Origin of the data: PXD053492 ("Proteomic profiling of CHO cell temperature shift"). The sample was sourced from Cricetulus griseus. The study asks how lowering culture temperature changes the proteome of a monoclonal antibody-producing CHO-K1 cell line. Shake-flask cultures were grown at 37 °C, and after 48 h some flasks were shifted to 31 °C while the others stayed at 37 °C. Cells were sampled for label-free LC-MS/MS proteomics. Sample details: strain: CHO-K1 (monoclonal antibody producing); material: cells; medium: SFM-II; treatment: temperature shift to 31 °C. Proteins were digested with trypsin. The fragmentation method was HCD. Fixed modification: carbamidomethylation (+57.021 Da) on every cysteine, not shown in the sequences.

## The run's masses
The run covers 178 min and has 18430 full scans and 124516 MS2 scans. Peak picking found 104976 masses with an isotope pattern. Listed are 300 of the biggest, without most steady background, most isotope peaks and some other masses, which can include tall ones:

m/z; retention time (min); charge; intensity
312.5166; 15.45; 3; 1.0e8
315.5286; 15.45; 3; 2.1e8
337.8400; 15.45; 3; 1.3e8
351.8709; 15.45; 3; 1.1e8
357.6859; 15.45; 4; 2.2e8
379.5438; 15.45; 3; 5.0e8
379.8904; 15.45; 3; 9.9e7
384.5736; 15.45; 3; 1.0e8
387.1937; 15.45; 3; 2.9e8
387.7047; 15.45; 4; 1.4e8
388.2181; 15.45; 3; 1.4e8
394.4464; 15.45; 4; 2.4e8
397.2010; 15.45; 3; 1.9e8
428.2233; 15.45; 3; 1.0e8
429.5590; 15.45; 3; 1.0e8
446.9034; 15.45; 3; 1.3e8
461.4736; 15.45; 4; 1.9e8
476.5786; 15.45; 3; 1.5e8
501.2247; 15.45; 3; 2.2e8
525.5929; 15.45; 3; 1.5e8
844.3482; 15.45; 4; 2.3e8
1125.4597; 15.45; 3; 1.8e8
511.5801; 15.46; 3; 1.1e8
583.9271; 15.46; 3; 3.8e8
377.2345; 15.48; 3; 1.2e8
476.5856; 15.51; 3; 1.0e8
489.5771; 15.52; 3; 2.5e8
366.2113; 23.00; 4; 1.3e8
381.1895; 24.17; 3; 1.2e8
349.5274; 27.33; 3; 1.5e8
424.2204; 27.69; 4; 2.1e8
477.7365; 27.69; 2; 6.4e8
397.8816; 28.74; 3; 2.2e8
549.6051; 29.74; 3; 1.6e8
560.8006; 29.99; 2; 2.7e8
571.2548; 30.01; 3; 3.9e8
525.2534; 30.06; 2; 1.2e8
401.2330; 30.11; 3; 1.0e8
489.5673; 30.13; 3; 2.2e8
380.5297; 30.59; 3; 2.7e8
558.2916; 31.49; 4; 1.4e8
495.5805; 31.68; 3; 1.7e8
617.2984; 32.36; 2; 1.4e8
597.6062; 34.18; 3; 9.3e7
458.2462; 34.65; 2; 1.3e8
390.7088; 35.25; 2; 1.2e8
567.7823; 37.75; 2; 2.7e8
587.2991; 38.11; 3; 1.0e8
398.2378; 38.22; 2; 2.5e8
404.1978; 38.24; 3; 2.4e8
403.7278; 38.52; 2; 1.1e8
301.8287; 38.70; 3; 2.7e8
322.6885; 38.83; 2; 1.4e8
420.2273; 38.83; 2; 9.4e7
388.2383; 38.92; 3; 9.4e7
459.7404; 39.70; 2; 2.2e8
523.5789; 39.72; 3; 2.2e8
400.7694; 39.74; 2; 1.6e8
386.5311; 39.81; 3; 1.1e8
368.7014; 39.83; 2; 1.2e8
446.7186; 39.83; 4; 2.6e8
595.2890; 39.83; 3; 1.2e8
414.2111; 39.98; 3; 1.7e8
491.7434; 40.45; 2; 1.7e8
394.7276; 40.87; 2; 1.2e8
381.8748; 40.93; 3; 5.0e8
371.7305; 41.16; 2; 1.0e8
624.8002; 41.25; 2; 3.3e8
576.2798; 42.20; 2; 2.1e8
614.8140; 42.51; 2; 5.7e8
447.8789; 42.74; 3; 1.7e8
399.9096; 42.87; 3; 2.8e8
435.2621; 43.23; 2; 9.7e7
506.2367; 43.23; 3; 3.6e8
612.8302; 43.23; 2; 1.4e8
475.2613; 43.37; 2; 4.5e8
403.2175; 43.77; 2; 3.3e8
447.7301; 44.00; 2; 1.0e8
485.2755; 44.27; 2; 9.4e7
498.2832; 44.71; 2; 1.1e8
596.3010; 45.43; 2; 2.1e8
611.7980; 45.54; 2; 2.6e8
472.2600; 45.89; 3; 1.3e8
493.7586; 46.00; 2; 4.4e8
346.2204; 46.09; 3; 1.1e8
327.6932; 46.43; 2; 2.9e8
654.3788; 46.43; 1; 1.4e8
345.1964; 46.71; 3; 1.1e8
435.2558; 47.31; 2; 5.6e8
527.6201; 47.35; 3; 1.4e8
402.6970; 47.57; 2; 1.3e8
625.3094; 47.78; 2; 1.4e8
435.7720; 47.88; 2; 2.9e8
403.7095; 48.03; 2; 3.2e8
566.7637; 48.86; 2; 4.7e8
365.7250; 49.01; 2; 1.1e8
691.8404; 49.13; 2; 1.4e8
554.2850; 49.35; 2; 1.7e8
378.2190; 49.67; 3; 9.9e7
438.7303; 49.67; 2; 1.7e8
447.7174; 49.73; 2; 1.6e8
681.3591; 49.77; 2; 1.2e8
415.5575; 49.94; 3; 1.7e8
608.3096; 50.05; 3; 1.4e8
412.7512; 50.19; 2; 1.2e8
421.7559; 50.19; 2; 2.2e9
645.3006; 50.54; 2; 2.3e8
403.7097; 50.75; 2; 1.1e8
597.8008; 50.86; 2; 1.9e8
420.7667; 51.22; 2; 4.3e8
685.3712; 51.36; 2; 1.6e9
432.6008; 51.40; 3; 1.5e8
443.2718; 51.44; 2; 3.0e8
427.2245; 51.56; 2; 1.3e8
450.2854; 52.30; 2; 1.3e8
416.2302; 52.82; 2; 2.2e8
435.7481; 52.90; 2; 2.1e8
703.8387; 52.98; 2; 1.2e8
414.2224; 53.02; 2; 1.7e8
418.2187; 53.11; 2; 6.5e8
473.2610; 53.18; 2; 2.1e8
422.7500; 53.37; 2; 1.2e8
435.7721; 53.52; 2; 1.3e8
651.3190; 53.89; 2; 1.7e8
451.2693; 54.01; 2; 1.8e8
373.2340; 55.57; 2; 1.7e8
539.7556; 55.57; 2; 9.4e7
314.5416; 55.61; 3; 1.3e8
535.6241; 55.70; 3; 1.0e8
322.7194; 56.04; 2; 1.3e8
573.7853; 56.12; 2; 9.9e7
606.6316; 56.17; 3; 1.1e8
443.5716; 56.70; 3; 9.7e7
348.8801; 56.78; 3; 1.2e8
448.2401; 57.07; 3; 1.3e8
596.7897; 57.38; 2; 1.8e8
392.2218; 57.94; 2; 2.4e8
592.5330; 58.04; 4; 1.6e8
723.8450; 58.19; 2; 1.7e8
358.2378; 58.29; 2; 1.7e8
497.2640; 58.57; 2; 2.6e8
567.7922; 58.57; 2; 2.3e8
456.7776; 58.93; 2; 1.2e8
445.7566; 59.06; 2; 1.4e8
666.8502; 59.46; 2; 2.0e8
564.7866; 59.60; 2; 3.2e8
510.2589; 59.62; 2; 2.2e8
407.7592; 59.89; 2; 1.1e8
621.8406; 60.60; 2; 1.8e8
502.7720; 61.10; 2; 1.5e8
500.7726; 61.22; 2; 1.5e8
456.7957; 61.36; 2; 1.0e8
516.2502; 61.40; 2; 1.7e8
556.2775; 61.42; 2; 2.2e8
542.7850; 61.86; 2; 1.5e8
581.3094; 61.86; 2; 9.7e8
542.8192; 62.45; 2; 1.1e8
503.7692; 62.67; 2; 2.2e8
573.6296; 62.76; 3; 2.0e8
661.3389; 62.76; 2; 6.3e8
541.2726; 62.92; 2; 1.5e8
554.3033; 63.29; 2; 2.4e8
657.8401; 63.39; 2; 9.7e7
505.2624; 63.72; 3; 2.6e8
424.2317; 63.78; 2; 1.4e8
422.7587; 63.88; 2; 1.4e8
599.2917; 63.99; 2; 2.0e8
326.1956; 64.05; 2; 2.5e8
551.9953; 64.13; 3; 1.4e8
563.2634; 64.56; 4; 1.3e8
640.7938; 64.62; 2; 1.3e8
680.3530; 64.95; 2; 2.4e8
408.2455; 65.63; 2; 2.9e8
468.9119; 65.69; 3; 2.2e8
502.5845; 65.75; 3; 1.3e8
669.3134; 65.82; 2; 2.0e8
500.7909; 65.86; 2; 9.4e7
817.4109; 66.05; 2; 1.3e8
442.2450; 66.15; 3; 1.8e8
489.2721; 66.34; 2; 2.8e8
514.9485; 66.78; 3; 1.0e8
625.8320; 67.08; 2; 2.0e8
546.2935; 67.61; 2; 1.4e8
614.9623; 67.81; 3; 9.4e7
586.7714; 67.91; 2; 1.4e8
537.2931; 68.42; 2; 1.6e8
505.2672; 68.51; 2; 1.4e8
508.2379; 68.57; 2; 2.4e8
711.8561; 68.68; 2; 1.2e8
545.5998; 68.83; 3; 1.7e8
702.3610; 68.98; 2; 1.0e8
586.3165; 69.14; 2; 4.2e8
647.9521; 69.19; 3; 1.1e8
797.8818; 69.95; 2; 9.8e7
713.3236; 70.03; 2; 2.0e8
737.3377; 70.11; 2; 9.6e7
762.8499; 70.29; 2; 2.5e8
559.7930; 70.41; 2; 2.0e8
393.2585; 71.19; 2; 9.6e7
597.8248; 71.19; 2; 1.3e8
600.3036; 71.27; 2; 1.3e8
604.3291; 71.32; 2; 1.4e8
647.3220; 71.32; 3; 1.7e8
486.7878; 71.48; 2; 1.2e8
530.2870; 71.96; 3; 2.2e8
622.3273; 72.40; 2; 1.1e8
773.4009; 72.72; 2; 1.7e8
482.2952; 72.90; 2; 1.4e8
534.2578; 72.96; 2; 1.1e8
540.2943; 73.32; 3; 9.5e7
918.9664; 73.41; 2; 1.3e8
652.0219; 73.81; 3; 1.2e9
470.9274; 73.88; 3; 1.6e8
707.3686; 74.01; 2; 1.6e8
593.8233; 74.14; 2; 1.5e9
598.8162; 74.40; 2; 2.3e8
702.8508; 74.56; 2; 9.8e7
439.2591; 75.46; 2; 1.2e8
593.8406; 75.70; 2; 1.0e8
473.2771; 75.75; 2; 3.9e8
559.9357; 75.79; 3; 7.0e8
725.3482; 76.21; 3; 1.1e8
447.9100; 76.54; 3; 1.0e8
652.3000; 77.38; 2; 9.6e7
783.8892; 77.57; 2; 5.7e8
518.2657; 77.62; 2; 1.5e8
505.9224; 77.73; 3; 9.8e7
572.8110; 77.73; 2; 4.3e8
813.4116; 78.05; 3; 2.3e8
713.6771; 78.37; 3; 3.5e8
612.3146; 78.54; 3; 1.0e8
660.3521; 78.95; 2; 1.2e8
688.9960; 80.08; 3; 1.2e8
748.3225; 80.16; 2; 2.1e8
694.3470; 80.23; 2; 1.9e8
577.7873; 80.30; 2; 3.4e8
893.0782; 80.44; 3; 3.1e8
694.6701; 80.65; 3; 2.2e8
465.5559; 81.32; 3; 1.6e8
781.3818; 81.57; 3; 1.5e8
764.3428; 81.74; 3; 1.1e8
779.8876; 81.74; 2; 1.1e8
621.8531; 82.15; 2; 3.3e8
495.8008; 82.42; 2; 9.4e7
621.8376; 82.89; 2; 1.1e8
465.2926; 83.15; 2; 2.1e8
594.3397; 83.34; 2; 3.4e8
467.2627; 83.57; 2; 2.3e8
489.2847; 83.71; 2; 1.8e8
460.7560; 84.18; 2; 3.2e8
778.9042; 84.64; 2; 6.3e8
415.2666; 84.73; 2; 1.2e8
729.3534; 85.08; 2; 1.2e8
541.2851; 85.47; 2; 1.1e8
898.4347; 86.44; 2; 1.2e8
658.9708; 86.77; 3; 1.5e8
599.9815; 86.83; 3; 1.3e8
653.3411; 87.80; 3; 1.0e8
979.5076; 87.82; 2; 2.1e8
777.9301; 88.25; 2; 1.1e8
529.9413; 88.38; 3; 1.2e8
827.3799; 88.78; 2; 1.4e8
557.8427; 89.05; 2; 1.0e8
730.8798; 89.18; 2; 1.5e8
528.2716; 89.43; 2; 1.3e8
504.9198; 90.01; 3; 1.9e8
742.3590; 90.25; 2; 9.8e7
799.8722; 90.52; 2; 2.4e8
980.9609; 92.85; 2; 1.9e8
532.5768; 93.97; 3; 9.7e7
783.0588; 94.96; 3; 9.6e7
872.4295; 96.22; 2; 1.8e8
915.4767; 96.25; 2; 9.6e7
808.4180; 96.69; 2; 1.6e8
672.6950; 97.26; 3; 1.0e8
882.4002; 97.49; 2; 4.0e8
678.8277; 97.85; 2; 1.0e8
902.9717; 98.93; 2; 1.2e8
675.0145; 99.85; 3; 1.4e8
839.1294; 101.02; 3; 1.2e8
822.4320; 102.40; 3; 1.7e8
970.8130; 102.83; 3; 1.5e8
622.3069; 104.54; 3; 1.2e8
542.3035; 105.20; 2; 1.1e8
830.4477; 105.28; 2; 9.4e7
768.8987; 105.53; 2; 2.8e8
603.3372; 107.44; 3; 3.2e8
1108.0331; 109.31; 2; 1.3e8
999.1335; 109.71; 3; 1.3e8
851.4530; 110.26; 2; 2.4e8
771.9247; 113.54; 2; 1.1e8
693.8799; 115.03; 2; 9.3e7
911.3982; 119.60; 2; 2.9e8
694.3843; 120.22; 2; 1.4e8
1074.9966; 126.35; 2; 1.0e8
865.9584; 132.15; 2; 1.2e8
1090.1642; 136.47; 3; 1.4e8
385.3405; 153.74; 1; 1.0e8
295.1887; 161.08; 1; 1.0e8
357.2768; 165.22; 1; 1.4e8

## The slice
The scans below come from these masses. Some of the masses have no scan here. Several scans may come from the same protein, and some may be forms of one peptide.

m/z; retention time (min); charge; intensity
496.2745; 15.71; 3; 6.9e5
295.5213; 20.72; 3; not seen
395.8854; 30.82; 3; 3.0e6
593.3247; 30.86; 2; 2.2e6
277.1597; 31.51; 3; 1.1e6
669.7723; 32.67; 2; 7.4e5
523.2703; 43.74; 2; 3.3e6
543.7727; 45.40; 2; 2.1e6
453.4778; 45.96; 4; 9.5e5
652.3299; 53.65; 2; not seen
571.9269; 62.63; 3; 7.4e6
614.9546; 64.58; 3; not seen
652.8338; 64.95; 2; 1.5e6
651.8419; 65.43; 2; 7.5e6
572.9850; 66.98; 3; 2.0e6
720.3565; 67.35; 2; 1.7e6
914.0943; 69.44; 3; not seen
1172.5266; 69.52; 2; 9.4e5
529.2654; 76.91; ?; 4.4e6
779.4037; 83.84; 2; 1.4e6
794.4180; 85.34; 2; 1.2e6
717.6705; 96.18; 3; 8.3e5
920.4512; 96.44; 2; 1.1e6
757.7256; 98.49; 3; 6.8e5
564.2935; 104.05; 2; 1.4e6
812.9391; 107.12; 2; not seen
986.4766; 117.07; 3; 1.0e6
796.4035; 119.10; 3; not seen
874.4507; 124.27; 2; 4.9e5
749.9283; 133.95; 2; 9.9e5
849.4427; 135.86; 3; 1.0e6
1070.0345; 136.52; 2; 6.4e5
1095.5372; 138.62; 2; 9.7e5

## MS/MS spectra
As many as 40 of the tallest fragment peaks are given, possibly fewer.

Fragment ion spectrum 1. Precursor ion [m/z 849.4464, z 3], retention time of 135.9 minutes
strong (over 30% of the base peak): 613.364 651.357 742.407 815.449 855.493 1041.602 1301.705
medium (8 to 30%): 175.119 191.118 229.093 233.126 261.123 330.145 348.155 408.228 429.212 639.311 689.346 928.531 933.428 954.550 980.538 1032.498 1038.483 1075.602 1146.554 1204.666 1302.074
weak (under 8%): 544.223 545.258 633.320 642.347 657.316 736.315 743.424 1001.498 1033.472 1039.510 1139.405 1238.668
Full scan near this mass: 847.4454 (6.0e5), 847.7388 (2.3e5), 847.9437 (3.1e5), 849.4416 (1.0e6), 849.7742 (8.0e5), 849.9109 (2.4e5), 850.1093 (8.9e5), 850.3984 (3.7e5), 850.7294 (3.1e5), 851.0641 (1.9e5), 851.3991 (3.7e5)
Ranking:
- NNIDSIFEVGGVPYSVLEPVLER (0.90)
Protein: Elongin-A (Rpl11, A0A8C2MP66)
Identified fragments: 1301.71 y11 | 613.36 y5 | 855.49 y7 | 651.36 y11^2 | 742.41 y6 | 1041.60 y9 | 233.13 internal PY-CO | 261.12 internal PY | 954.55 y8 | 229.09 b2 | 330.15 internal PYS-H2O | 1204.67 y10 | 348.16 internal PYS | 1146.55 b11 | 175.12 y1 | 933.43 b8 | 639.31 b6-H2O | 689.35 internal PYSVLE | 1032.50 b9 | 642.35 y11-H2O^2 | 657.32 b6

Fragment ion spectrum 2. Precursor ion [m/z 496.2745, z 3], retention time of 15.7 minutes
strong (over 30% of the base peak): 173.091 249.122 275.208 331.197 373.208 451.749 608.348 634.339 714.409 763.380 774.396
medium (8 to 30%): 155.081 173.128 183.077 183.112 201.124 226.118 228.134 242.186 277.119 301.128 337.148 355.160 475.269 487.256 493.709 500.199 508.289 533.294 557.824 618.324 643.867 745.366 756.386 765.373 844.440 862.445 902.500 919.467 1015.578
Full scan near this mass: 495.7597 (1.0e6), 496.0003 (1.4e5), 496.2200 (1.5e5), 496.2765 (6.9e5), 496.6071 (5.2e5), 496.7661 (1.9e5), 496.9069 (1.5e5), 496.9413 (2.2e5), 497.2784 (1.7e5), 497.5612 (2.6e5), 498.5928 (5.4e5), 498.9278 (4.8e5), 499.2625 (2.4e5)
Ranking:
- EAATVIKPTEGDKK (0.99)
Protein: RNA polymerase II-associated protein 3 (Rpap3, A0A061IKA8)
Identified fragments: 774.40 y7 | 373.21 y3-NH3 | 173.09 a2 | 451.75 y8^2 | 608.35 y11^2 | 275.21 y2 | 508.29 y9^2 | 643.87 y12^2 | 557.82 y10^2 | 355.16 b4-H2O | 500.20 internal PTEGD | 756.39 y7-H2O | 1015.58 y9 | 183.08 b2-H2O

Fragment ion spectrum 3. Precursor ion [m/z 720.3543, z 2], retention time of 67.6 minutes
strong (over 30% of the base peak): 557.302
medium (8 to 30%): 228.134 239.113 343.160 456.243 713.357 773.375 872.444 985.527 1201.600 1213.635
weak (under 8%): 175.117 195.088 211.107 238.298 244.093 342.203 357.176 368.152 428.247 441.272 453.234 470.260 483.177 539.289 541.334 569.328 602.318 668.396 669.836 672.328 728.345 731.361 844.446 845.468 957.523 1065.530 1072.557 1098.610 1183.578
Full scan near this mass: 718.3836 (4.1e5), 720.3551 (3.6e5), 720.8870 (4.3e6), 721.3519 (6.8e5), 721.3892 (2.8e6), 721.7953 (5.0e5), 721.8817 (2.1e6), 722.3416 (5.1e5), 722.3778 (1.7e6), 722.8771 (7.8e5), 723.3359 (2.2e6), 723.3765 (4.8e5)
Ranking:
- THEDILENLEAR (0.99)
Protein: Sulfurtransferase (Mpst, A0A9J7FGE5)
Identified fragments: 1201.60 y10 | 239.11 b2 | 713.36 y6-H2O | 1072.56 y9 | 844.45 y7 | 357.18 y6-H2O^2 | 669.84 y11^2 | 483.18 b4 | 731.36 y6 | 470.26 y8-H2O^2 | 368.15 b3 | 957.52 y8 | 1065.53 b9 | 1183.58 y10-H2O | 175.12 y1 | 602.32 y5
Probably co-isolated: VQDILVTDPPTSR/2 at m/z 720.89, with 228.13 b2 | 343.16 b3 | 456.24 b4 | 557.30 y5 | 569.33 b5 | 668.40 b6 | 672.33 y6 | 773.38 y7 | 872.44 y8 | 985.53 y9 | 1098.61 y10 | 1213.64 y11

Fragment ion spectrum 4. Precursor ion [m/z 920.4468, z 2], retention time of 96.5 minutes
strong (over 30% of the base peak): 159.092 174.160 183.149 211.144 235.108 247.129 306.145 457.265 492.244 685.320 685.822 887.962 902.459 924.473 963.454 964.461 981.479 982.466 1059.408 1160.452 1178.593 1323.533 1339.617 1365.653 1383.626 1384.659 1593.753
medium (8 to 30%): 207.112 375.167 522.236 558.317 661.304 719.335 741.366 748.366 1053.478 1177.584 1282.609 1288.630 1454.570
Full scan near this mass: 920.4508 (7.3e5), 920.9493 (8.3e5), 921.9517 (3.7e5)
Ranking:
- AAYSFYNVHTQTPLLD (0.90)
Protein: Glycylpeptide N-tetradecanoyltransferase (Nmt1, A0A8C2MNF6)
Identified fragments: 457.27 y4 | 1383.63 b12 | 247.13 y2 | 306.15 b3 | 1593.75 b14 | 924.47 y8 | 1282.61 b11 | 375.17 b4-H2O | 1053.48 b9 | 558.32 y5 | 522.24 b5-H2O

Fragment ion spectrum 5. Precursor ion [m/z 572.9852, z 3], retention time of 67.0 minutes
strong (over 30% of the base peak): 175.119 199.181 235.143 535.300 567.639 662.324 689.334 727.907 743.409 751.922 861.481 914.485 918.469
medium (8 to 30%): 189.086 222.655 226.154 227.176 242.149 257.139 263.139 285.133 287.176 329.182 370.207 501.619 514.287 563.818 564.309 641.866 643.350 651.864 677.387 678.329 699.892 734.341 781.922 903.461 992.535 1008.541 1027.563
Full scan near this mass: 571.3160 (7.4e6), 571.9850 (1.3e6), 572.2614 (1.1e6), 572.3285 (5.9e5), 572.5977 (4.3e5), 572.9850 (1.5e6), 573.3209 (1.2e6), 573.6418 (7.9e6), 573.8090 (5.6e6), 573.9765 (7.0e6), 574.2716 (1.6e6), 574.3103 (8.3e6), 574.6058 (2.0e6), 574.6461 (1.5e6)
Ranking:
- VYTAGVVLPKPVGTCR (0.99)
Protein: Glycylpeptide N-tetradecanoyltransferase (Nmt1, A0A8C2MNF6)
Identified fragments: 914.49 y8 | 235.14 a2 | 727.91 y14^2 | 689.33 y6 | 175.12 y1 | 563.82 y10^2 | 1027.56 y9 | 677.39 y13^2 | 263.14 b2 | 641.87 y12^2 | 514.29 y9^2 | 329.18 internal TAGV

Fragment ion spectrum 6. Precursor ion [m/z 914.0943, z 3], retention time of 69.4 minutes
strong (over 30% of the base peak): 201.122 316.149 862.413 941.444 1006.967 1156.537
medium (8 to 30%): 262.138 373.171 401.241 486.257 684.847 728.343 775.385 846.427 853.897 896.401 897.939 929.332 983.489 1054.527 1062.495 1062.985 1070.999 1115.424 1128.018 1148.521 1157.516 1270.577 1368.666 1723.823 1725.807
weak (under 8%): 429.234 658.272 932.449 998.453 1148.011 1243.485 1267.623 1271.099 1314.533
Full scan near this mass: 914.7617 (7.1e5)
Ranking:
- SLDIGNQMSAPEETNVAHAGSQQIDK (0.99)
Protein: SCY1-like protein 2 isoform X2 (LOC103160199, A0A9J7J7E3)
Identified fragments: 862.41 y16^2 | 316.15 b3 | 941.44 y18^2 | 1006.97 y19^2 | 201.12 b2 | 1156.54 y22^2 | 897.94 y17^2 | 1054.53 y10 | 1723.82 y16 | 983.49 y9 | 1148.52 y22-NH3^2 13C | 775.39 y7 | 846.43 y8 | 1071.00 y20^2 | 486.26 b5 | 1368.67 y13 | 1270.58 y24^2 | 1062.50 y20-NH3^2 | 401.24 a4 | 684.85 y13^2 | 262.14 y2 | 853.90 y16-NH3^2 | 1128.02 y21^2 | 728.34 b7 | 1267.62 y12 | 1148.01 y22-NH3^2 | 932.45 y18-H2O^2 | 429.23 b4 | 998.45 y19-NH3^2

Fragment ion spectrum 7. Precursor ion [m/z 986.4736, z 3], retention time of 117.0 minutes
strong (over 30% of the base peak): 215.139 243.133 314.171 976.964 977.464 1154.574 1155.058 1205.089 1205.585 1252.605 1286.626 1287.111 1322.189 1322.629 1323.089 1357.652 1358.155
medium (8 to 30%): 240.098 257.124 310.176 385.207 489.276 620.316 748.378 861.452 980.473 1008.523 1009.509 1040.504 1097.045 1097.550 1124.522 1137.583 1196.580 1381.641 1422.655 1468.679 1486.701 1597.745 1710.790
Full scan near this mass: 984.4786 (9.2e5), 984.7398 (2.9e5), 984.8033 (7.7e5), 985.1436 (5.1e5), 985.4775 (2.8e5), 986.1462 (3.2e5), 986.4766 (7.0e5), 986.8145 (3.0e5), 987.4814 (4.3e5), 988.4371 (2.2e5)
Ranking:
- LEAAYTDLQQ[+0.9840]ILESEKDLEQAEEYK (0.55)
- LEAAYTDLQQILESEKDLEQAEEYK at M+1 (0.15)
- LEAAYTDLQ[+0.9840]QILESEKDLEQAEEYK (0.15)
Protein: Tubulin-specific chaperone A (Tbca, A0A3L7I5Q3)
Identified fragments for the leading candidate: 1205.59 y20^2 | 243.13 b2 | 1287.11 y21^2 | 977.46 y16^2 13C | 1358.16 y23^2 | 215.14 a2 | 314.17 b3 | 976.96 y16^2 | 1322.63 y22^2 | 1155.06 y19^2 | 1252.61 y10 | 1097.55 y18^2 | 385.21 b4 | 1710.79 y14 | 1468.68 y12 | 310.18 y2 | 1196.58 y20-H2O^2 | 980.47 p-H2O^3 | 1381.64 y11 | 1124.52 y9 | 1422.66 y24^2 | 1597.75 y13

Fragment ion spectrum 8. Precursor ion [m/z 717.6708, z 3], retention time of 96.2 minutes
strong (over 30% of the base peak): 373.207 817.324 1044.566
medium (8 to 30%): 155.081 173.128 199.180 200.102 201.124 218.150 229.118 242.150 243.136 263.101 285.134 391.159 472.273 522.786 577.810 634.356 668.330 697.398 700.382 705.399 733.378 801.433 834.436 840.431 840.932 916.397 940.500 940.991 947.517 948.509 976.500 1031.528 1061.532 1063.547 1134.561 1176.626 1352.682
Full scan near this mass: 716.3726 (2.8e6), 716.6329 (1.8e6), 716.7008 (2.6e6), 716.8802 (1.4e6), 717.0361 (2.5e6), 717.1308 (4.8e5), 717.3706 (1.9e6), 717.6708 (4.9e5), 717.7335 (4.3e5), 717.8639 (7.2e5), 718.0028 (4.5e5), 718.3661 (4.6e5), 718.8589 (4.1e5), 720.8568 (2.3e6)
Ranking:
- FHM[+15.9949]VDGNVTGEFTDLVPEK (0.99)
Protein: Activator of 90 kDa heat shock protein ATPase homolog 1 (Ahsa1, G3H638)
Identified fragments: 373.21 y3 | 817.32 b7 | 948.51 y8 | 801.43 y7 | 1134.56 y10 | 916.40 b8 | 285.13 b2 | 700.38 y6 | 472.27 y4
Probably co-isolated: FDQPLEASTWLK/2 at m/z 717.86, with 263.10 b2 | 391.16 b3 | 634.36 y5 | 834.44 y7 | 947.52 y8 | 1044.57 y9

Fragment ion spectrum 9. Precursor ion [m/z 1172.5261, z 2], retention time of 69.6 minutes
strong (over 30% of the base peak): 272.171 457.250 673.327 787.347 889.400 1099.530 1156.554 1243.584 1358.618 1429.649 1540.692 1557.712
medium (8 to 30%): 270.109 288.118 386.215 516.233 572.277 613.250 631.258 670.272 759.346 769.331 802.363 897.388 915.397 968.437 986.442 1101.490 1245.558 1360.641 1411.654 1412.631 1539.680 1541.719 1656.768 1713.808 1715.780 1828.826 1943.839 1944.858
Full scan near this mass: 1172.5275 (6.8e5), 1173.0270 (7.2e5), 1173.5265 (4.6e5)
Ranking:
- GTELDDGVQADSGPISETDANPR (0.99)
Protein: Caspase-7 isoform X1 (Casp7, A0A9J7K6G3)
Identified fragments: 1557.71 y15 | 1429.65 y14 | 889.40 y8 | 1358.62 y13 | 1243.58 y12 | 1156.55 y11 | 272.17 y2 | 1099.53 y10 | 457.25 y4 | 787.35 b8 | 1540.69 y15-NH3 | 673.33 y6 | 1713.81 y17 | 802.36 y7 | 386.22 y3 | 572.28 y5 | 769.33 b8-H2O | 288.12 b3 | 270.11 b3-H2O | 1828.83 y18 | 1944.86 y19 13C | 759.35 a8 | 613.25 b6-H2O | 986.44 b10 | 1539.68 y15-H2O | 1656.77 y16 | 670.27 b7-H2O | 897.39 b9-H2O | 631.26 b6 | 1411.65 y14-H2O | 1943.84 y19 | 516.23 b5 | 1412.63 y14-NH3 | 968.44 b10-H2O | 915.40 b9

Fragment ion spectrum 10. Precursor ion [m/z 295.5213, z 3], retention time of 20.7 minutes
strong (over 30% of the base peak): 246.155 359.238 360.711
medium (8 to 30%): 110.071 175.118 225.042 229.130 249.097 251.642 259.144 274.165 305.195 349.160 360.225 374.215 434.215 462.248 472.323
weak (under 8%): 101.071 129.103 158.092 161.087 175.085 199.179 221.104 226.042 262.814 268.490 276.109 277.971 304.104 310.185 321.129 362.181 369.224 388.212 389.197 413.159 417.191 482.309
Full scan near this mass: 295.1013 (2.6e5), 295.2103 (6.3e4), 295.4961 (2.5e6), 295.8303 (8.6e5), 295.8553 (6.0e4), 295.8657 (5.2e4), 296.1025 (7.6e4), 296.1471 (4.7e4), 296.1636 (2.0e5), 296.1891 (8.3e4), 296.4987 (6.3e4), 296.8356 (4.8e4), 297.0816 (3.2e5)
Ranking:
- ALDILLAR (0.85)
- SRAPILAR at M+1 (0.15)
The fragments do not clearly separate these candidates.
Protein: E3 ubiquitin-protein ligase TRIM71 (Trim71, A0A8C2N4P6)
Identified fragments for the leading candidate: 246.16 y2 | 359.24 y3 | 175.12 y1 | 472.32 y4 | 229.13 y2-NH3 | 158.09 y1-NH3

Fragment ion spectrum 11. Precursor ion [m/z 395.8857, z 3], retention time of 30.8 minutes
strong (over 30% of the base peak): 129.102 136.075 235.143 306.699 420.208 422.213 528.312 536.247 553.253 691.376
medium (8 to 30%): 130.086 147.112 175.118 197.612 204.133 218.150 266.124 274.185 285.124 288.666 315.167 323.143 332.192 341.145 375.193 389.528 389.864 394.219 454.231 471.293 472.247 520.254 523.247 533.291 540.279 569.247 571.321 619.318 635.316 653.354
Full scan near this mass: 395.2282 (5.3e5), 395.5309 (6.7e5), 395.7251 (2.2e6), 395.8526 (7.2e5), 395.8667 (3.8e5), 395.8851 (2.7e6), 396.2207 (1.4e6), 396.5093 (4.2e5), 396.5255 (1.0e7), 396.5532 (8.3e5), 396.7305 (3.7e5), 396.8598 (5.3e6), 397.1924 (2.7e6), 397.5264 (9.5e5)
Ranking:
- AKPENIISEGK (0.99)
Protein: Sulfurtransferase (Mpst, A0A9J7FGE5)
Identified fragments: 129.10 y1-H2O | 420.21 y4 | 204.13 y2 | 533.29 y5 | 147.11 y1 | 523.25 b5-NH3 | 540.28 b5 | 653.35 b6 | 315.17 y3-H2O | 130.09 y1-NH3

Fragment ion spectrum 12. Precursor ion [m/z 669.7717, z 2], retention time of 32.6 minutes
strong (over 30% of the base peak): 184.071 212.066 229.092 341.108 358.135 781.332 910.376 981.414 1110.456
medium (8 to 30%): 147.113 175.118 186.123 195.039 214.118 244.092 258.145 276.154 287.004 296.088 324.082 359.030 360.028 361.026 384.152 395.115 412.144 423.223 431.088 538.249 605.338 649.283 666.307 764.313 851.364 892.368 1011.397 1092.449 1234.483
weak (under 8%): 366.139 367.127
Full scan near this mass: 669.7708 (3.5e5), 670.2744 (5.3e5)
Ranking:
- NNEAEDQDFEK (0.99)
Protein: Elongin-A (Rpl11, A0A8C2MP66)
Identified fragments: 981.41 y8 | 910.38 y7 | 229.09 b2 | 1110.46 y9 | 781.33 y6 | 358.14 b3 | 341.11 b3-NH3 | 212.07 b2-NH3 | 892.37 y7-H2O | 423.22 y3 | 538.25 y4 | 147.11 y1 | 666.31 y5 | 1092.45 y9-H2O | 276.15 y2 | 244.09 internal NE | 764.31 y6-NH3 | 412.14 b4-NH3 | 258.15 y2-H2O | 649.28 y5-NH3

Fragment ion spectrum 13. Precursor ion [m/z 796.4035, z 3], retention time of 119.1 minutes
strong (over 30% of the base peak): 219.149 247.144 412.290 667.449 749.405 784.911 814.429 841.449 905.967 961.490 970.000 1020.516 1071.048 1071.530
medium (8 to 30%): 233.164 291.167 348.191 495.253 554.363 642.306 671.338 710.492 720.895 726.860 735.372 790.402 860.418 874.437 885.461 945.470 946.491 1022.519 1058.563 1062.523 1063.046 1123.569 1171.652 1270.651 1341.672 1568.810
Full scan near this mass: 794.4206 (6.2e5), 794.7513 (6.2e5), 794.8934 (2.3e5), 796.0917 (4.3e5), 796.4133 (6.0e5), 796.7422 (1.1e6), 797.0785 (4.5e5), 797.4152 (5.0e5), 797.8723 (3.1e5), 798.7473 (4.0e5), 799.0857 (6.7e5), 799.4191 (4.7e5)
Ranking:
- VFTTQELVQAFTHAPAALEADK (0.90)
Protein: Activator of 90 kDa heat shock protein ATPase homolog 1 (Ahsa1, G3H638)
Identified fragments: 219.15 a2 | 1071.05 y20^2 | 784.91 y15^2 | 814.43 y8 | 905.97 y17^2 | 247.14 b2 | 1020.52 y19^2 | 961.49 y18-NH3^2 | 841.45 y16^2 | 970.00 y18^2 | 885.46 y9 | 1022.52 y10 | 1341.67 y13 | 1123.57 y11 | 726.86 y14-NH3^2 | 1270.65 y12 | 348.19 b3 | 671.34 y13^2 | 735.37 y14^2 | 1568.81 y15 | 1062.52 y20-NH3^2 | 790.40 p-H2O^3

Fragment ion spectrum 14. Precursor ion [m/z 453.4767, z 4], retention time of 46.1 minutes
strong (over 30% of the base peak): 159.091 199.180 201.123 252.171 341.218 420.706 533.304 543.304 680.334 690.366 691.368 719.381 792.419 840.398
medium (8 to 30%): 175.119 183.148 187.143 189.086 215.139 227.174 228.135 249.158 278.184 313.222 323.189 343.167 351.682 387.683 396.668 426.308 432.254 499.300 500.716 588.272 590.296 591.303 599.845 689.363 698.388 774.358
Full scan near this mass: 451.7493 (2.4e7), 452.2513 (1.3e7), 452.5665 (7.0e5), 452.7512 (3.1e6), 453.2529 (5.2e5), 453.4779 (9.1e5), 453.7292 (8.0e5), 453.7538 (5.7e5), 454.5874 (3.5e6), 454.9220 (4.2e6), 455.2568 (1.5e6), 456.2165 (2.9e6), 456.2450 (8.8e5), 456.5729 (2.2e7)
Ranking:
- IKNNIDICPECGHLK (0.60)
Protein: Large ribosomal subunit protein bL32m (Mrpl32, A0A8C2MA28), if the peptide is right
Identified fragments: 840.40 y7 | 420.71 y7^2 | 590.30 b10-H2O^2 | 500.72 y8^2 | 698.39 b6

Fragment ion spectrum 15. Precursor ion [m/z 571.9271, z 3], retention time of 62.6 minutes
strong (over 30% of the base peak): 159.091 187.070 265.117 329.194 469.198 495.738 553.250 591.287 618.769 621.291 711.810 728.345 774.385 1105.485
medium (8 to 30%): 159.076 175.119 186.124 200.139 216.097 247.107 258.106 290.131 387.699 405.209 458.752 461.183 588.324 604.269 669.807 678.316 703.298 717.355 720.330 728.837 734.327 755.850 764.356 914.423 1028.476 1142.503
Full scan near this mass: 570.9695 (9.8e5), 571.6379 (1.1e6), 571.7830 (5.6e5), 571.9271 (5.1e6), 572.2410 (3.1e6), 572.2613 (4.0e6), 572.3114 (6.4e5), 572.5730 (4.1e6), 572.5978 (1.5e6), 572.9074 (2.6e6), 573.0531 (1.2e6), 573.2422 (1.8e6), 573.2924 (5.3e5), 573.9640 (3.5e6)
Ranking:
- ADATNVNNWHWTER (0.99)
Protein: Activator of 90 kDa heat shock protein ATPase homolog 1 (Ahsa1, G3H638)
Identified fragments: 159.09 immonium W | 553.25 b10-H2O^2 | 728.35 y5 | 187.07 b2 | 591.29 y4 | 1105.49 b10-H2O | 621.29 y9^2 | 1142.50 y8 | 678.32 y10^2 | 159.08 a2 | 914.42 y6 | 764.36 y12^2 | 728.84 y11^2 | 175.12 y1 | 405.21 y3 | 1028.48 y7 | 720.33 y11-NH3^2 | 669.81 y10-NH3^2 | 216.10 internal TN | 258.11 b3 | 755.85 y12-NH3^2

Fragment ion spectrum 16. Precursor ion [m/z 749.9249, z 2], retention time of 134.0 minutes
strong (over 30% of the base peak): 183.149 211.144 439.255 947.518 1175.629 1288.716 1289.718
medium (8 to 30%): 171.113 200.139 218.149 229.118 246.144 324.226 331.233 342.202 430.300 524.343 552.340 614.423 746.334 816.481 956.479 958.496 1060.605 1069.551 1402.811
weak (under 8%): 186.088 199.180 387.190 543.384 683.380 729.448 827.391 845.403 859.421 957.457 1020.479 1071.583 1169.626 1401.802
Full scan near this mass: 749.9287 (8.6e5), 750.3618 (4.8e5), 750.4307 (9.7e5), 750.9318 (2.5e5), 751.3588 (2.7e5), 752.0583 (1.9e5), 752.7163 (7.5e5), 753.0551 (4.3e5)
Ranking:
- PLLDLMSDALVLAK (0.99)
Protein: Glycylpeptide N-tetradecanoyltransferase (Nmt1, A0A8C2MNF6)
Identified fragments: 183.15 a2 | 211.14 b2 | 439.26 b4 | 947.52 y9 | 1175.63 y11 | 1289.72 y12 13C | 1288.72 y12 | 816.48 y8 | 331.23 y3 | 1060.61 y10 | 324.23 b3 | 218.15 y2 | 552.34 b5 | 1069.55 b10 | 524.34 a5 | 229.12 internal LD | 200.14 y2-H2O | 1402.81 y13 13C | 342.20 internal LLD | 430.30 y4 | 614.42 y6 | 956.48 b9 | 729.45 y7 | 683.38 b6 | 1401.80 y13 | 387.19 internal SDAL | 543.38 y5

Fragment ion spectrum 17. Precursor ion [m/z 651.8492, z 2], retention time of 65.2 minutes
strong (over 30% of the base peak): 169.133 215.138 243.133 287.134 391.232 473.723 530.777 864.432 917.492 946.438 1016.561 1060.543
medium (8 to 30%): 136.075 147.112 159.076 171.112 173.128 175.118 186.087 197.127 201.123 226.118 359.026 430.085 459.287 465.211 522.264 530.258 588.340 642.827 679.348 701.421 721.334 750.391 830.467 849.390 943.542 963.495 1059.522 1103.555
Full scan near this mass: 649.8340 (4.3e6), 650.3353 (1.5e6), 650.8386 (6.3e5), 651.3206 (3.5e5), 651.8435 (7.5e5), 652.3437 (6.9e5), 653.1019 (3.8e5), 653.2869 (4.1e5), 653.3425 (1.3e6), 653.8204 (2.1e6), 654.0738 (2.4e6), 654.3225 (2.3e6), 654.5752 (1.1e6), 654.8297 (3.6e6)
Ranking:
- TGQVSELEAQLK (0.99)
Protein: Golgin subfamily A member 4 isoform X2 (Golga4, A0A9J7FX88)
Identified fragments: 917.49 y8 | 287.13 b3 | 1016.56 y9 | 147.11 y1 | 830.47 y7 | 701.42 y6 | 459.29 y4 | 159.08 b2 | 588.34 y5
Probably co-isolated: ELPVNAQNYVR/2 at m/z 651.84, with 175.12 y1 | 243.13 b2 | 679.35 y5 | 750.39 y6 | 864.43 y7 | 963.50 y8

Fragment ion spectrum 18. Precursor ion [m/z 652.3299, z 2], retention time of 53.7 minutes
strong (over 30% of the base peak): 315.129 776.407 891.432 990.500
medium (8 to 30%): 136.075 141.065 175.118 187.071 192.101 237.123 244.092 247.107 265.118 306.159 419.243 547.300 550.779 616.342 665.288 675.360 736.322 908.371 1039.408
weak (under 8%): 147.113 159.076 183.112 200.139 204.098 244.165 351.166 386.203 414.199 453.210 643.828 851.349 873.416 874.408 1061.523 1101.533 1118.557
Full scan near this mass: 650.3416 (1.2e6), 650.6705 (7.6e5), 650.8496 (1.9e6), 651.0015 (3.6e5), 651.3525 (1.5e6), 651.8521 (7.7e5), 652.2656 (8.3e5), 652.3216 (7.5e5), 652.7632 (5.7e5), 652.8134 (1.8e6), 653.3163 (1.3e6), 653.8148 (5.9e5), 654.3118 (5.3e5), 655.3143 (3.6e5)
Ranking:
- TSEEQLAELQR (0.60)
Protein: Golgin subfamily A member 4 isoform X2 (Golga4, A0A9J7FX88), if the peptide is right
Identified fragments: 175.12 y1 | 616.34 y5
Probably co-isolated: YTMGDAPDYDR/2 at m/z 652.26, with 265.12 b2 | 453.21 y3 | 665.29 y5 | 736.32 y6 | 851.35 y7 | 908.37 y8 | 1039.41 y9

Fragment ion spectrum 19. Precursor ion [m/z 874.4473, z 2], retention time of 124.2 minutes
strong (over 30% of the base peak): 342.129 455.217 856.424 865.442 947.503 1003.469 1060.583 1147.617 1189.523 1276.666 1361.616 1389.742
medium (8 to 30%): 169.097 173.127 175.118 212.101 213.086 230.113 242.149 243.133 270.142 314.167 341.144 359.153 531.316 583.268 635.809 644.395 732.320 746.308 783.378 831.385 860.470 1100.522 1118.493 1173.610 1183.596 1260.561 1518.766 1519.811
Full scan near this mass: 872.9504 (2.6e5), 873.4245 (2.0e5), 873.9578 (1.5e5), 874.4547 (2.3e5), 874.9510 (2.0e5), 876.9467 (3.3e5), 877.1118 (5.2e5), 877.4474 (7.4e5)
Ranking:
- QTELESLSSELAEALK (0.99)
Protein: Golgin subfamily A member 4 isoform X2 (Golga4, A0A9J7FX88)
Identified fragments: 865.44 p-H2O^2 | 1147.62 y11 | 947.50 y9 | 1276.67 y12 | 342.13 b3-NH3 | 455.22 b4-NH3 | 1389.74 y13 | 1060.58 y10 | 860.47 y8 | 783.38 b7-H2O | 213.09 b2-NH3 | 230.11 b2 | 531.32 y5 | 212.10 b2-H2O | 341.14 b3-H2O | 583.27 b5-H2O | 243.13 internal EL | 644.40 y6 | 359.15 b3

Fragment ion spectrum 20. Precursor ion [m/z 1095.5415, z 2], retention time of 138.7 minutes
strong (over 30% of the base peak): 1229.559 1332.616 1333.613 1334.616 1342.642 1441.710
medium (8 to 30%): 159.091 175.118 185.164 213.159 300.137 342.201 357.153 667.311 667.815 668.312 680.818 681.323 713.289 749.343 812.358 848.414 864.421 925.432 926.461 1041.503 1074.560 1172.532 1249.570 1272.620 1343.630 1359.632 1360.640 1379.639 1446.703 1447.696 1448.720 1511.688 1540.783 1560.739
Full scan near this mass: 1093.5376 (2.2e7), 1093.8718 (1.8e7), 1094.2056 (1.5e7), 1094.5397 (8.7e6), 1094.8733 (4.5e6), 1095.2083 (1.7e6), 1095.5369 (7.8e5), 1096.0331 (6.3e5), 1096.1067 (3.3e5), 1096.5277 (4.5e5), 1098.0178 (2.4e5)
Ranking:
- AGYTEQVVIGM[+15.9949]VVAASEFFR (0.35)
Identified fragments: 749.34 b7 | 668.31 y5-NH3 | 667.31 y5-H2O | 926.46 y8 | 175.12 y1 | 848.41 b8

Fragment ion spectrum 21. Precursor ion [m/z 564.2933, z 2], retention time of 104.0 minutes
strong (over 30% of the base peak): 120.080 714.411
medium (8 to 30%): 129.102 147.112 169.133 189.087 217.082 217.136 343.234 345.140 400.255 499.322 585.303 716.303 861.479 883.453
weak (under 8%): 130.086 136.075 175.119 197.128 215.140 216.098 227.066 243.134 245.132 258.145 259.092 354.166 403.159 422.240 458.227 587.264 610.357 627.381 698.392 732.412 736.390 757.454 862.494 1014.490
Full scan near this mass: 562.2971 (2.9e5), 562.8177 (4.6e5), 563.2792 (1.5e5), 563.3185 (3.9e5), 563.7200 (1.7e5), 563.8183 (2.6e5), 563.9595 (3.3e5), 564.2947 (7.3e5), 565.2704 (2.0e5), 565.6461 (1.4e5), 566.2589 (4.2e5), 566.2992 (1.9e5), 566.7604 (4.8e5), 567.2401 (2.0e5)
Ranking:
- IMFVDEVFK (0.99)
Protein: E3 ubiquitin-protein ligase UHRF (H671_5g15174, A0A061I1Z0)
Identified fragments: 120.08 immonium F | 217.14 a2 | 883.45 y7 | 147.11 y1 | 129.10 y1-H2O | 130.09 y1-NH3 | 245.13 b2 | 1014.49 y8 | 736.39 y6
Probably co-isolated: SEQLEELFSQVGPVK/3 at m/z 563.96, with 217.08 b2 | 343.23 y3 | 345.14 b3 | 400.26 y4 | 499.32 y5 | 587.26 b5 | 627.38 y6 | 714.41 y7 | 716.30 b6 | 861.48 y8

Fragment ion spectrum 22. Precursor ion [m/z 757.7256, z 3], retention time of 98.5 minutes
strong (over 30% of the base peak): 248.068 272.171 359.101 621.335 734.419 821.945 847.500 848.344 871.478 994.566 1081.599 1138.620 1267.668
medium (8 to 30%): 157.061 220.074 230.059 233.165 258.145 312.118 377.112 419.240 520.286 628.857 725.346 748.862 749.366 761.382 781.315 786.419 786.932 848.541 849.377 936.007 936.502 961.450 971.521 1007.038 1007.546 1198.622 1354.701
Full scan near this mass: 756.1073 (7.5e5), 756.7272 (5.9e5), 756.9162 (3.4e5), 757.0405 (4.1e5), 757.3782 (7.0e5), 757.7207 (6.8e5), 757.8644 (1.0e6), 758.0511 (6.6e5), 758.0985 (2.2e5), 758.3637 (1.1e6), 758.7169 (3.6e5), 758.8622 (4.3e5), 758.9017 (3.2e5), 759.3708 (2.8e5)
Ranking:
- EEAAEVASLDVANIISSSGRPR (0.90)
Protein: HIRA-interacting protein 3 (Hirip3, G3I4I2)
Identified fragments: 821.95 y16^2 | 272.17 y2 | 871.48 y17^2 | 1007.55 y20^2 13C | 936.50 y18^2 13C | 971.52 y19^2 | 1354.70 y13-NH3 | 1007.04 y20^2 | 936.01 y18^2 | 628.86 y12^2 | 312.12 b3-H2O

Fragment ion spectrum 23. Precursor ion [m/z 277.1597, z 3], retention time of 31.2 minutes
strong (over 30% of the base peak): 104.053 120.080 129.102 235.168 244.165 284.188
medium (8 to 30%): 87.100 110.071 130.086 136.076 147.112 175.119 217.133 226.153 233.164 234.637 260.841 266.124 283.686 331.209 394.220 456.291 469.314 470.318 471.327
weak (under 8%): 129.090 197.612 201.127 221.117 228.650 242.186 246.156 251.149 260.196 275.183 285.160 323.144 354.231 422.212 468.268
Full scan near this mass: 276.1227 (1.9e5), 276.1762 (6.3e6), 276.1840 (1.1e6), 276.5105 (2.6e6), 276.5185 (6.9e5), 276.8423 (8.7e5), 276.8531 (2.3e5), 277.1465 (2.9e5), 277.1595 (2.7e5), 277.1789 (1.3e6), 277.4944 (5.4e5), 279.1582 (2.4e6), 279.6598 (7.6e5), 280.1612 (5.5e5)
Ranking:
- FLTHVGR (0.95)
Protein: HIRA-interacting protein 3 (Hirip3, G3I4I2)
Identified fragments: 120.08 immonium F | 233.16 a2 | 234.64 y4^2 | 110.07 immonium H | 331.21 y3 | 175.12 y1 | 468.27 y4 | 285.16 y5^2

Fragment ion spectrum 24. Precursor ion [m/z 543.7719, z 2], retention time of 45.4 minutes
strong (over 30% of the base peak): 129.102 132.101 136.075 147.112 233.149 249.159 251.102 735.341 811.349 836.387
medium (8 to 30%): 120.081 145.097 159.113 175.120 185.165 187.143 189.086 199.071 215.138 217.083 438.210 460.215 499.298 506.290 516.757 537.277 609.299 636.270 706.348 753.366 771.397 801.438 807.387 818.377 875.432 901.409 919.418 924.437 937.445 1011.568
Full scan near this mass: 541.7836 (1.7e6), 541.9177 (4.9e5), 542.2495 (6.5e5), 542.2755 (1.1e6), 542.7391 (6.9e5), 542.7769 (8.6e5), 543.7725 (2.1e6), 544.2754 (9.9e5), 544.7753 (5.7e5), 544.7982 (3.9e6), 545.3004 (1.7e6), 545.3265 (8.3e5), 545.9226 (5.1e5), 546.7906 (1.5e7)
Ranking:
- ESVNSHVTTL (0.99)
Protein: DnaJ homolog subfamily C member 10 (H671_6g15452, A0A061HZF8)
Identified fragments: 132.10 y1 | 233.15 y2 | 735.34 b7-H2O | 836.39 b8-H2O | 771.40 y7 | 199.07 b2-H2O | 636.27 b6-H2O | 438.21 internal VNSH | 189.09 a2 | 937.45 b9-H2O | 217.08 b2 | 215.14 y2-H2O

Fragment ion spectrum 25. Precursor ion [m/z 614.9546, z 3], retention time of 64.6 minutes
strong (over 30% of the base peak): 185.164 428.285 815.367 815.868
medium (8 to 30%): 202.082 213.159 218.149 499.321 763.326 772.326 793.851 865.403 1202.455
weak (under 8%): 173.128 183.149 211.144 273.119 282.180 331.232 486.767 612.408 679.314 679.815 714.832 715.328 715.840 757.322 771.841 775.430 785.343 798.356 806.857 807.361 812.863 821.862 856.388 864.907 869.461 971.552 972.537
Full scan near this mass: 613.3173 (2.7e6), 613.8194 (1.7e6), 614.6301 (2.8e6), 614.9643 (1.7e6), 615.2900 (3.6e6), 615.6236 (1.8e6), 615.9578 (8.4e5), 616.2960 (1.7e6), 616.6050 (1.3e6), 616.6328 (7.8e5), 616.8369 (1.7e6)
Ranking:
- IVSNASCTTDCLAPLAK, carrying a sodium ion in place of a proton (+21.982 Da) at an undetermined site (0.90)
Protein: glyceraldehyde-3-phosphate dehydrogenase (phosphorylating) (I79_016405, G3HZA8)
Identified fragments: 185.16 a2 | 815.87 y15^2 | 428.29 y4 | 815.37 b8-H2O | 213.16 b2 | 218.15 y2 | 865.40 y16^2 | 499.32 y5 | 763.33 y14-H2O^2 | 202.08 internal SN | 807.36 y15-NH3^2 | 612.41 y6 | 679.82 y12^2 | 806.86 y15-H2O^2 | 282.18 b3-H2O | 856.39 y16-H2O^2 | 211.14 internal PL | 715.33 y13^2 | 183.15 internal PL-CO | 331.23 y3 | 273.12 internal SNA

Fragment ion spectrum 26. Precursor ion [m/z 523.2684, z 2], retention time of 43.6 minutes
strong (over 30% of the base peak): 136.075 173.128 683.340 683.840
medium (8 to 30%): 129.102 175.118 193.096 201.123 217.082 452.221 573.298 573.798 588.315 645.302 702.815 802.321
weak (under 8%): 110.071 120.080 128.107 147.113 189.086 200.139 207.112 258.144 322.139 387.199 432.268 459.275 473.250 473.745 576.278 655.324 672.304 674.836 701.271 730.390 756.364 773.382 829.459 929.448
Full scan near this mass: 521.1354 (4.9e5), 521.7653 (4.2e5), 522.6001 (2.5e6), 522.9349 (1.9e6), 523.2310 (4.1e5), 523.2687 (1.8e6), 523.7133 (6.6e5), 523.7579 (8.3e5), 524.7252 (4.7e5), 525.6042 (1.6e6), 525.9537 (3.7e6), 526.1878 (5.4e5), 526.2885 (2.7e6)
Ranking:
- SEVAAPCALK (0.90)
Protein: Phosphatidylinositol-glycan biosynthesis class X protein (Pigx, A0A9J7GXL5)
Identified fragments: 129.10 y1-H2O | 217.08 b2 | 588.32 y5 | 730.39 y7 | 189.09 a2 | 473.25 y4-H2O | 829.46 y8 | 147.11 y1

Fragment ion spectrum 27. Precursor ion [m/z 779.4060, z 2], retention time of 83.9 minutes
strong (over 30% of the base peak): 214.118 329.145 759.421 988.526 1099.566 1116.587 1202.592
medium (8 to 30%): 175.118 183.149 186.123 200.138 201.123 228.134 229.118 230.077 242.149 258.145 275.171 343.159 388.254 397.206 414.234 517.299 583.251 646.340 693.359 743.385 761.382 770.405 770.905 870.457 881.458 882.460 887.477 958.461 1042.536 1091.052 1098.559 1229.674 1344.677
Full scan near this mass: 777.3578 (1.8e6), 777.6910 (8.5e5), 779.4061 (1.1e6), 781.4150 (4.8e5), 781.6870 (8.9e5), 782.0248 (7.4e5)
Ranking:
- VNDLQTQLEELQK (0.99)
Protein: Golgin subfamily A member 4 isoform X2 (Golga4, A0A9J7FX88)
Identified fragments: 329.15 b3 | 988.53 y8 | 1116.59 y9 | 214.12 b2 | 759.42 y6 | 1099.57 y9-NH3 | 517.30 y4 | 887.48 y7 | 646.34 y5 | 1229.67 y10 | 388.25 y3 | 343.16 internal NDL | 186.12 a2 | 770.91 p-NH3^2 | 258.15 y2-NH3 | 242.15 internal LQ | 870.46 y7-NH3 | 230.08 internal ND | 770.41 p-H2O^2 | 201.12 internal DL-CO | 229.12 internal DL | 275.17 y2

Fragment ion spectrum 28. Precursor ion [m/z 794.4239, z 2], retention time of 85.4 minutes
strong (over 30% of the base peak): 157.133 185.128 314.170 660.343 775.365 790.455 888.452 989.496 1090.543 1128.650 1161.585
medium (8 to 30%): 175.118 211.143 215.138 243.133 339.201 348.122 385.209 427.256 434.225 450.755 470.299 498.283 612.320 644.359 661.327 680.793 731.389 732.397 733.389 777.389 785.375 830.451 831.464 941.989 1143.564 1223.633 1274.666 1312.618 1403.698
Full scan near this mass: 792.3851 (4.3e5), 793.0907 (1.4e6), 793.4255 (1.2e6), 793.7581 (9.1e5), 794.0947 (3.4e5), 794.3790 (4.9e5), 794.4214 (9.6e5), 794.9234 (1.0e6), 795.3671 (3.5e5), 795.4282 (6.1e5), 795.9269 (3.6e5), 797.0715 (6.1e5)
Ranking:
- AIELATTLDGSLNNR (0.90)
Protein: N-alpha-acetyltransferase 15, NatA auxiliary subunit isoform X2 (Naa15, A0A8C2MAB8)
Identified fragments: 1090.54 y10 | 775.37 y7 | 314.17 b3 | 660.34 y6 | 1161.59 y11 | 989.50 y9 | 157.13 a2 | 185.13 b2 | 888.45 y8 | 1274.67 y12 | 427.26 b4 | 175.12 y1 | 1143.56 y11-H2O | 243.13 internal IE | 215.14 internal TL | 1403.70 y13

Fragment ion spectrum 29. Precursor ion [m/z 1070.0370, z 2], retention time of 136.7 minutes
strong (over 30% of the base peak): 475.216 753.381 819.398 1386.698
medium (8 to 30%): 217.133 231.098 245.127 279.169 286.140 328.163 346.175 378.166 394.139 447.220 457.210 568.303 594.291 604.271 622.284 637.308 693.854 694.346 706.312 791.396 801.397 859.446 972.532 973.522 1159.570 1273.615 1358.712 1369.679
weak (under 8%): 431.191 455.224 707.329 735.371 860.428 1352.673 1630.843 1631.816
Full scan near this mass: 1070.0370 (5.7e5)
Ranking:
- DGIEPGHIPGSVNIPFTEFL (0.90)
Protein: Sulfurtransferase (Mpst, A0A9J7FGE5)
Identified fragments: 1386.70 b14 | 753.38 y6 | 819.40 b8 | 475.22 internal PFTE | 1273.62 b13 | 245.13 internal PF | 622.28 internal PFTEF | 346.18 internal PFT | 328.16 internal PFT-H2O | 279.17 y2 | 706.31 b7 | 217.13 internal PF-CO | 1358.71 a14 | 231.10 internal TE | 378.17 internal FTE | 286.14 b3 | 1369.68 b14-NH3 | 637.31 b13^2 | 693.85 b14^2 | 1159.57 b12 | 735.37 y6-H2O | 455.22 internal PGSVN

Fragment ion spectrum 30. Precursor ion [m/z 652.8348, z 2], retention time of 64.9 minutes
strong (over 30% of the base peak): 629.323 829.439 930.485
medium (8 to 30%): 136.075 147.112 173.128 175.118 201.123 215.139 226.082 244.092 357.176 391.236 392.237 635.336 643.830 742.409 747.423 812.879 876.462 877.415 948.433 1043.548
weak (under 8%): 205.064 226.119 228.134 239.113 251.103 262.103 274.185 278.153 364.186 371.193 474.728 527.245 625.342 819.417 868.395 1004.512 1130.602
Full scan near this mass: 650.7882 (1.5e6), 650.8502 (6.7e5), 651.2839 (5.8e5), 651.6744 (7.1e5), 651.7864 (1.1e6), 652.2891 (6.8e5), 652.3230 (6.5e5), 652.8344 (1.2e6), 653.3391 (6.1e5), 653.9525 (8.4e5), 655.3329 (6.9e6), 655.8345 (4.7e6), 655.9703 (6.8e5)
Ranking:
- SSSLTSIPEEVR (0.99)
Protein: SCY1-like protein 2 isoform X2 (LOC103160199, A0A9J7J7E3)
Identified fragments: 629.32 y5 | 930.49 y8 | 829.44 y7 | 244.09 b3-H2O | 742.41 y6 | 173.13 internal SL-CO | 175.12 y1 | 201.12 internal SL | 357.18 b4-H2O | 215.14 internal LT | 643.83 p-H2O^2 | 274.19 y2 | 1130.60 y10 | 262.10 b3

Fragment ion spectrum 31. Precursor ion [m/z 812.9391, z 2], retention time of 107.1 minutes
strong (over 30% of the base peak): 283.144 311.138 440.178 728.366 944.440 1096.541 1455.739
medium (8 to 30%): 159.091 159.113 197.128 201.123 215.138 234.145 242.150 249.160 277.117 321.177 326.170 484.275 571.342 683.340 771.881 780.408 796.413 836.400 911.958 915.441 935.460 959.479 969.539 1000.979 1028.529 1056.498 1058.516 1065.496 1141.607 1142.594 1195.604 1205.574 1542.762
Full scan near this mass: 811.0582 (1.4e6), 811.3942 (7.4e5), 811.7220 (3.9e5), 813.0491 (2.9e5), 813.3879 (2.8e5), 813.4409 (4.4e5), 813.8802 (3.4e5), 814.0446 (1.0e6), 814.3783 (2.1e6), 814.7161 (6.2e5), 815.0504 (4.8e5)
Ranking:
- LAGLEILNDDPDLVK (0.90)
Protein: Tudor domain-containing protein 7 (H671_2g6181, A0A061IID8)
Identified fragments: 1028.53 y9 | 571.34 y5 | 242.15 b3 | 915.44 y8 | 484.28 b5 | 1141.61 y10

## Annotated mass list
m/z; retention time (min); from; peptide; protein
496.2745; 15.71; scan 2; EAATVIKPTEGDKK; Rpap3
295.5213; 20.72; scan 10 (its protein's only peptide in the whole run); ALDILLAR; Trim71 (rests on one peptide)
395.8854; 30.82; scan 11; AKPENIISEGK; Mpst
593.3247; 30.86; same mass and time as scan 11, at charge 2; AKPENIISEGK; Mpst
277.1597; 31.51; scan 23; FLTHVGR; Hirip3
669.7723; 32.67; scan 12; NNEAEDQDFEK; Rpl11
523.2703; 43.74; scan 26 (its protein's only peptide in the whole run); SEVAAPCALK; Pigx (rests on one peptide)
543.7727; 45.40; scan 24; ESVNSHVTTL; DnaJ homolog subfamily C member 10 (A0A061HZF8)
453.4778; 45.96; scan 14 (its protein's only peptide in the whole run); IKNNIDICPECGHLK (uncertain); Mrpl32, if the peptide is right (rests on one peptide)
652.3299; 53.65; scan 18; TSEEQLAELQR (uncertain); Golga4, if the peptide is right
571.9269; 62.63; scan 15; ADATNVNNWHWTER; Ahsa1
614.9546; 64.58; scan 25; IVSNASCTTDCLAPLAK + a sodium ion in place of a proton (+21.982 Da) (site open); glyceraldehyde-3-phosphate dehydrogenase (phosphorylating) (G3HZA8)
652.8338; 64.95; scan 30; SSSLTSIPEEVR; SCY1-like protein 2 isoform X2 (A0A9J7J7E3)
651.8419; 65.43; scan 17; TGQVSELEAQLK; Golga4
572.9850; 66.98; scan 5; VYTAGVVLPKPVGTCR; Nmt1
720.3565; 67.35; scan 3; THEDILENLEAR; Mpst
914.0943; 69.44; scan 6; SLDIGNQMSAPEETNVAHAGSQQIDK; SCY1-like protein 2 isoform X2 (A0A9J7J7E3)
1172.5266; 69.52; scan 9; GTELDDGVQADSGPISETDANPR; Casp7
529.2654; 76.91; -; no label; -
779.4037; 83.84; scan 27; VNDLQTQLEELQK; Golga4
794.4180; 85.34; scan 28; AIELATTLDGSLNNR; Naa15
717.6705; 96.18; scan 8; FHM[+15.9949]VDGNVTGEFTDLVPEK; Ahsa1
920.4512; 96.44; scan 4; AAYSFYNVHTQTPLLD; Nmt1
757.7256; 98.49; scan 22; EEAAEVASLDVANIISSSGRPR; Hirip3
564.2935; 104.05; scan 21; IMFVDEVFK; E3 ubiquitin-protein ligase UHRF (A0A061I1Z0)
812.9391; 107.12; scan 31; LAGLEILNDDPDLVK; Tudor domain-containing protein 7 (A0A061IID8)
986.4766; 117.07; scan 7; LEAAYTDLQQ[+0.9840]ILESEKDLEQAEEYK (modification uncertain); Tbca
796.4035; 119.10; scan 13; VFTTQELVQAFTHAPAALEADK; Ahsa1
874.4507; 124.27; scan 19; QTELESLSSELAEALK; Golga4
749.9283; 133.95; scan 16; PLLDLMSDALVLAK; Nmt1
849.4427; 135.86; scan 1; NNIDSIFEVGGVPYSVLEPVLER; Rpl11
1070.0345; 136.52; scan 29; DGIEPGHIPGSVNIPFTEFL; Mpst
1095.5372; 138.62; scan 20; AGYTEQVVIGM[+15.9949]VVAASEFFR (only a guess); -

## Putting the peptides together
- Scans 1 and 12: 2 peptides of Elongin-A (Rpl11, A0A8C2MP66). These scans cover residues 188-198 and 669-691 of its 882 residues.
- Scans 3, 11 and 29: 3 peptides of Sulfurtransferase (Mpst, A0A9J7FGE5). These scans cover residues 211-222, 244-263 and 329-339 of its 343 residues.
- Scans 4, 5 and 16: 3 peptides of Glycylpeptide N-tetradecanoyltransferase (Nmt1, A0A8C2MNF6). These scans cover residues 279-294 and 417-442 of its 495 residues.
- Scans 6 and 30: 2 peptides of SCY1-like protein 2 isoform X2 (LOC103160199, A0A9J7J7E3). These scans cover residues 290-301 and 622-647 of its 929 residues.
- Scans 8, 13 and 15: 3 peptides of Activator of 90 kDa heat shock protein ATPase homolog 1 (Ahsa1, G3H638). These scans cover residues 17-30, 225-246 and 250-268 of its 338 residues.
- Scans 17, 19 and 27: 3 peptides of Golgin subfamily A member 4 isoform X2 (Golga4, A0A9J7FX88). These scans cover residues 738-753, 1314-1325 and 2116-2128 of its 2271 residues. Scan 18 may belong here too.
- Scans 22 and 23: 2 peptides of HIRA-interacting protein 3 (Hirip3, G3I4I2). These scans cover residues 33-39 and 475-496 of its 546 residues.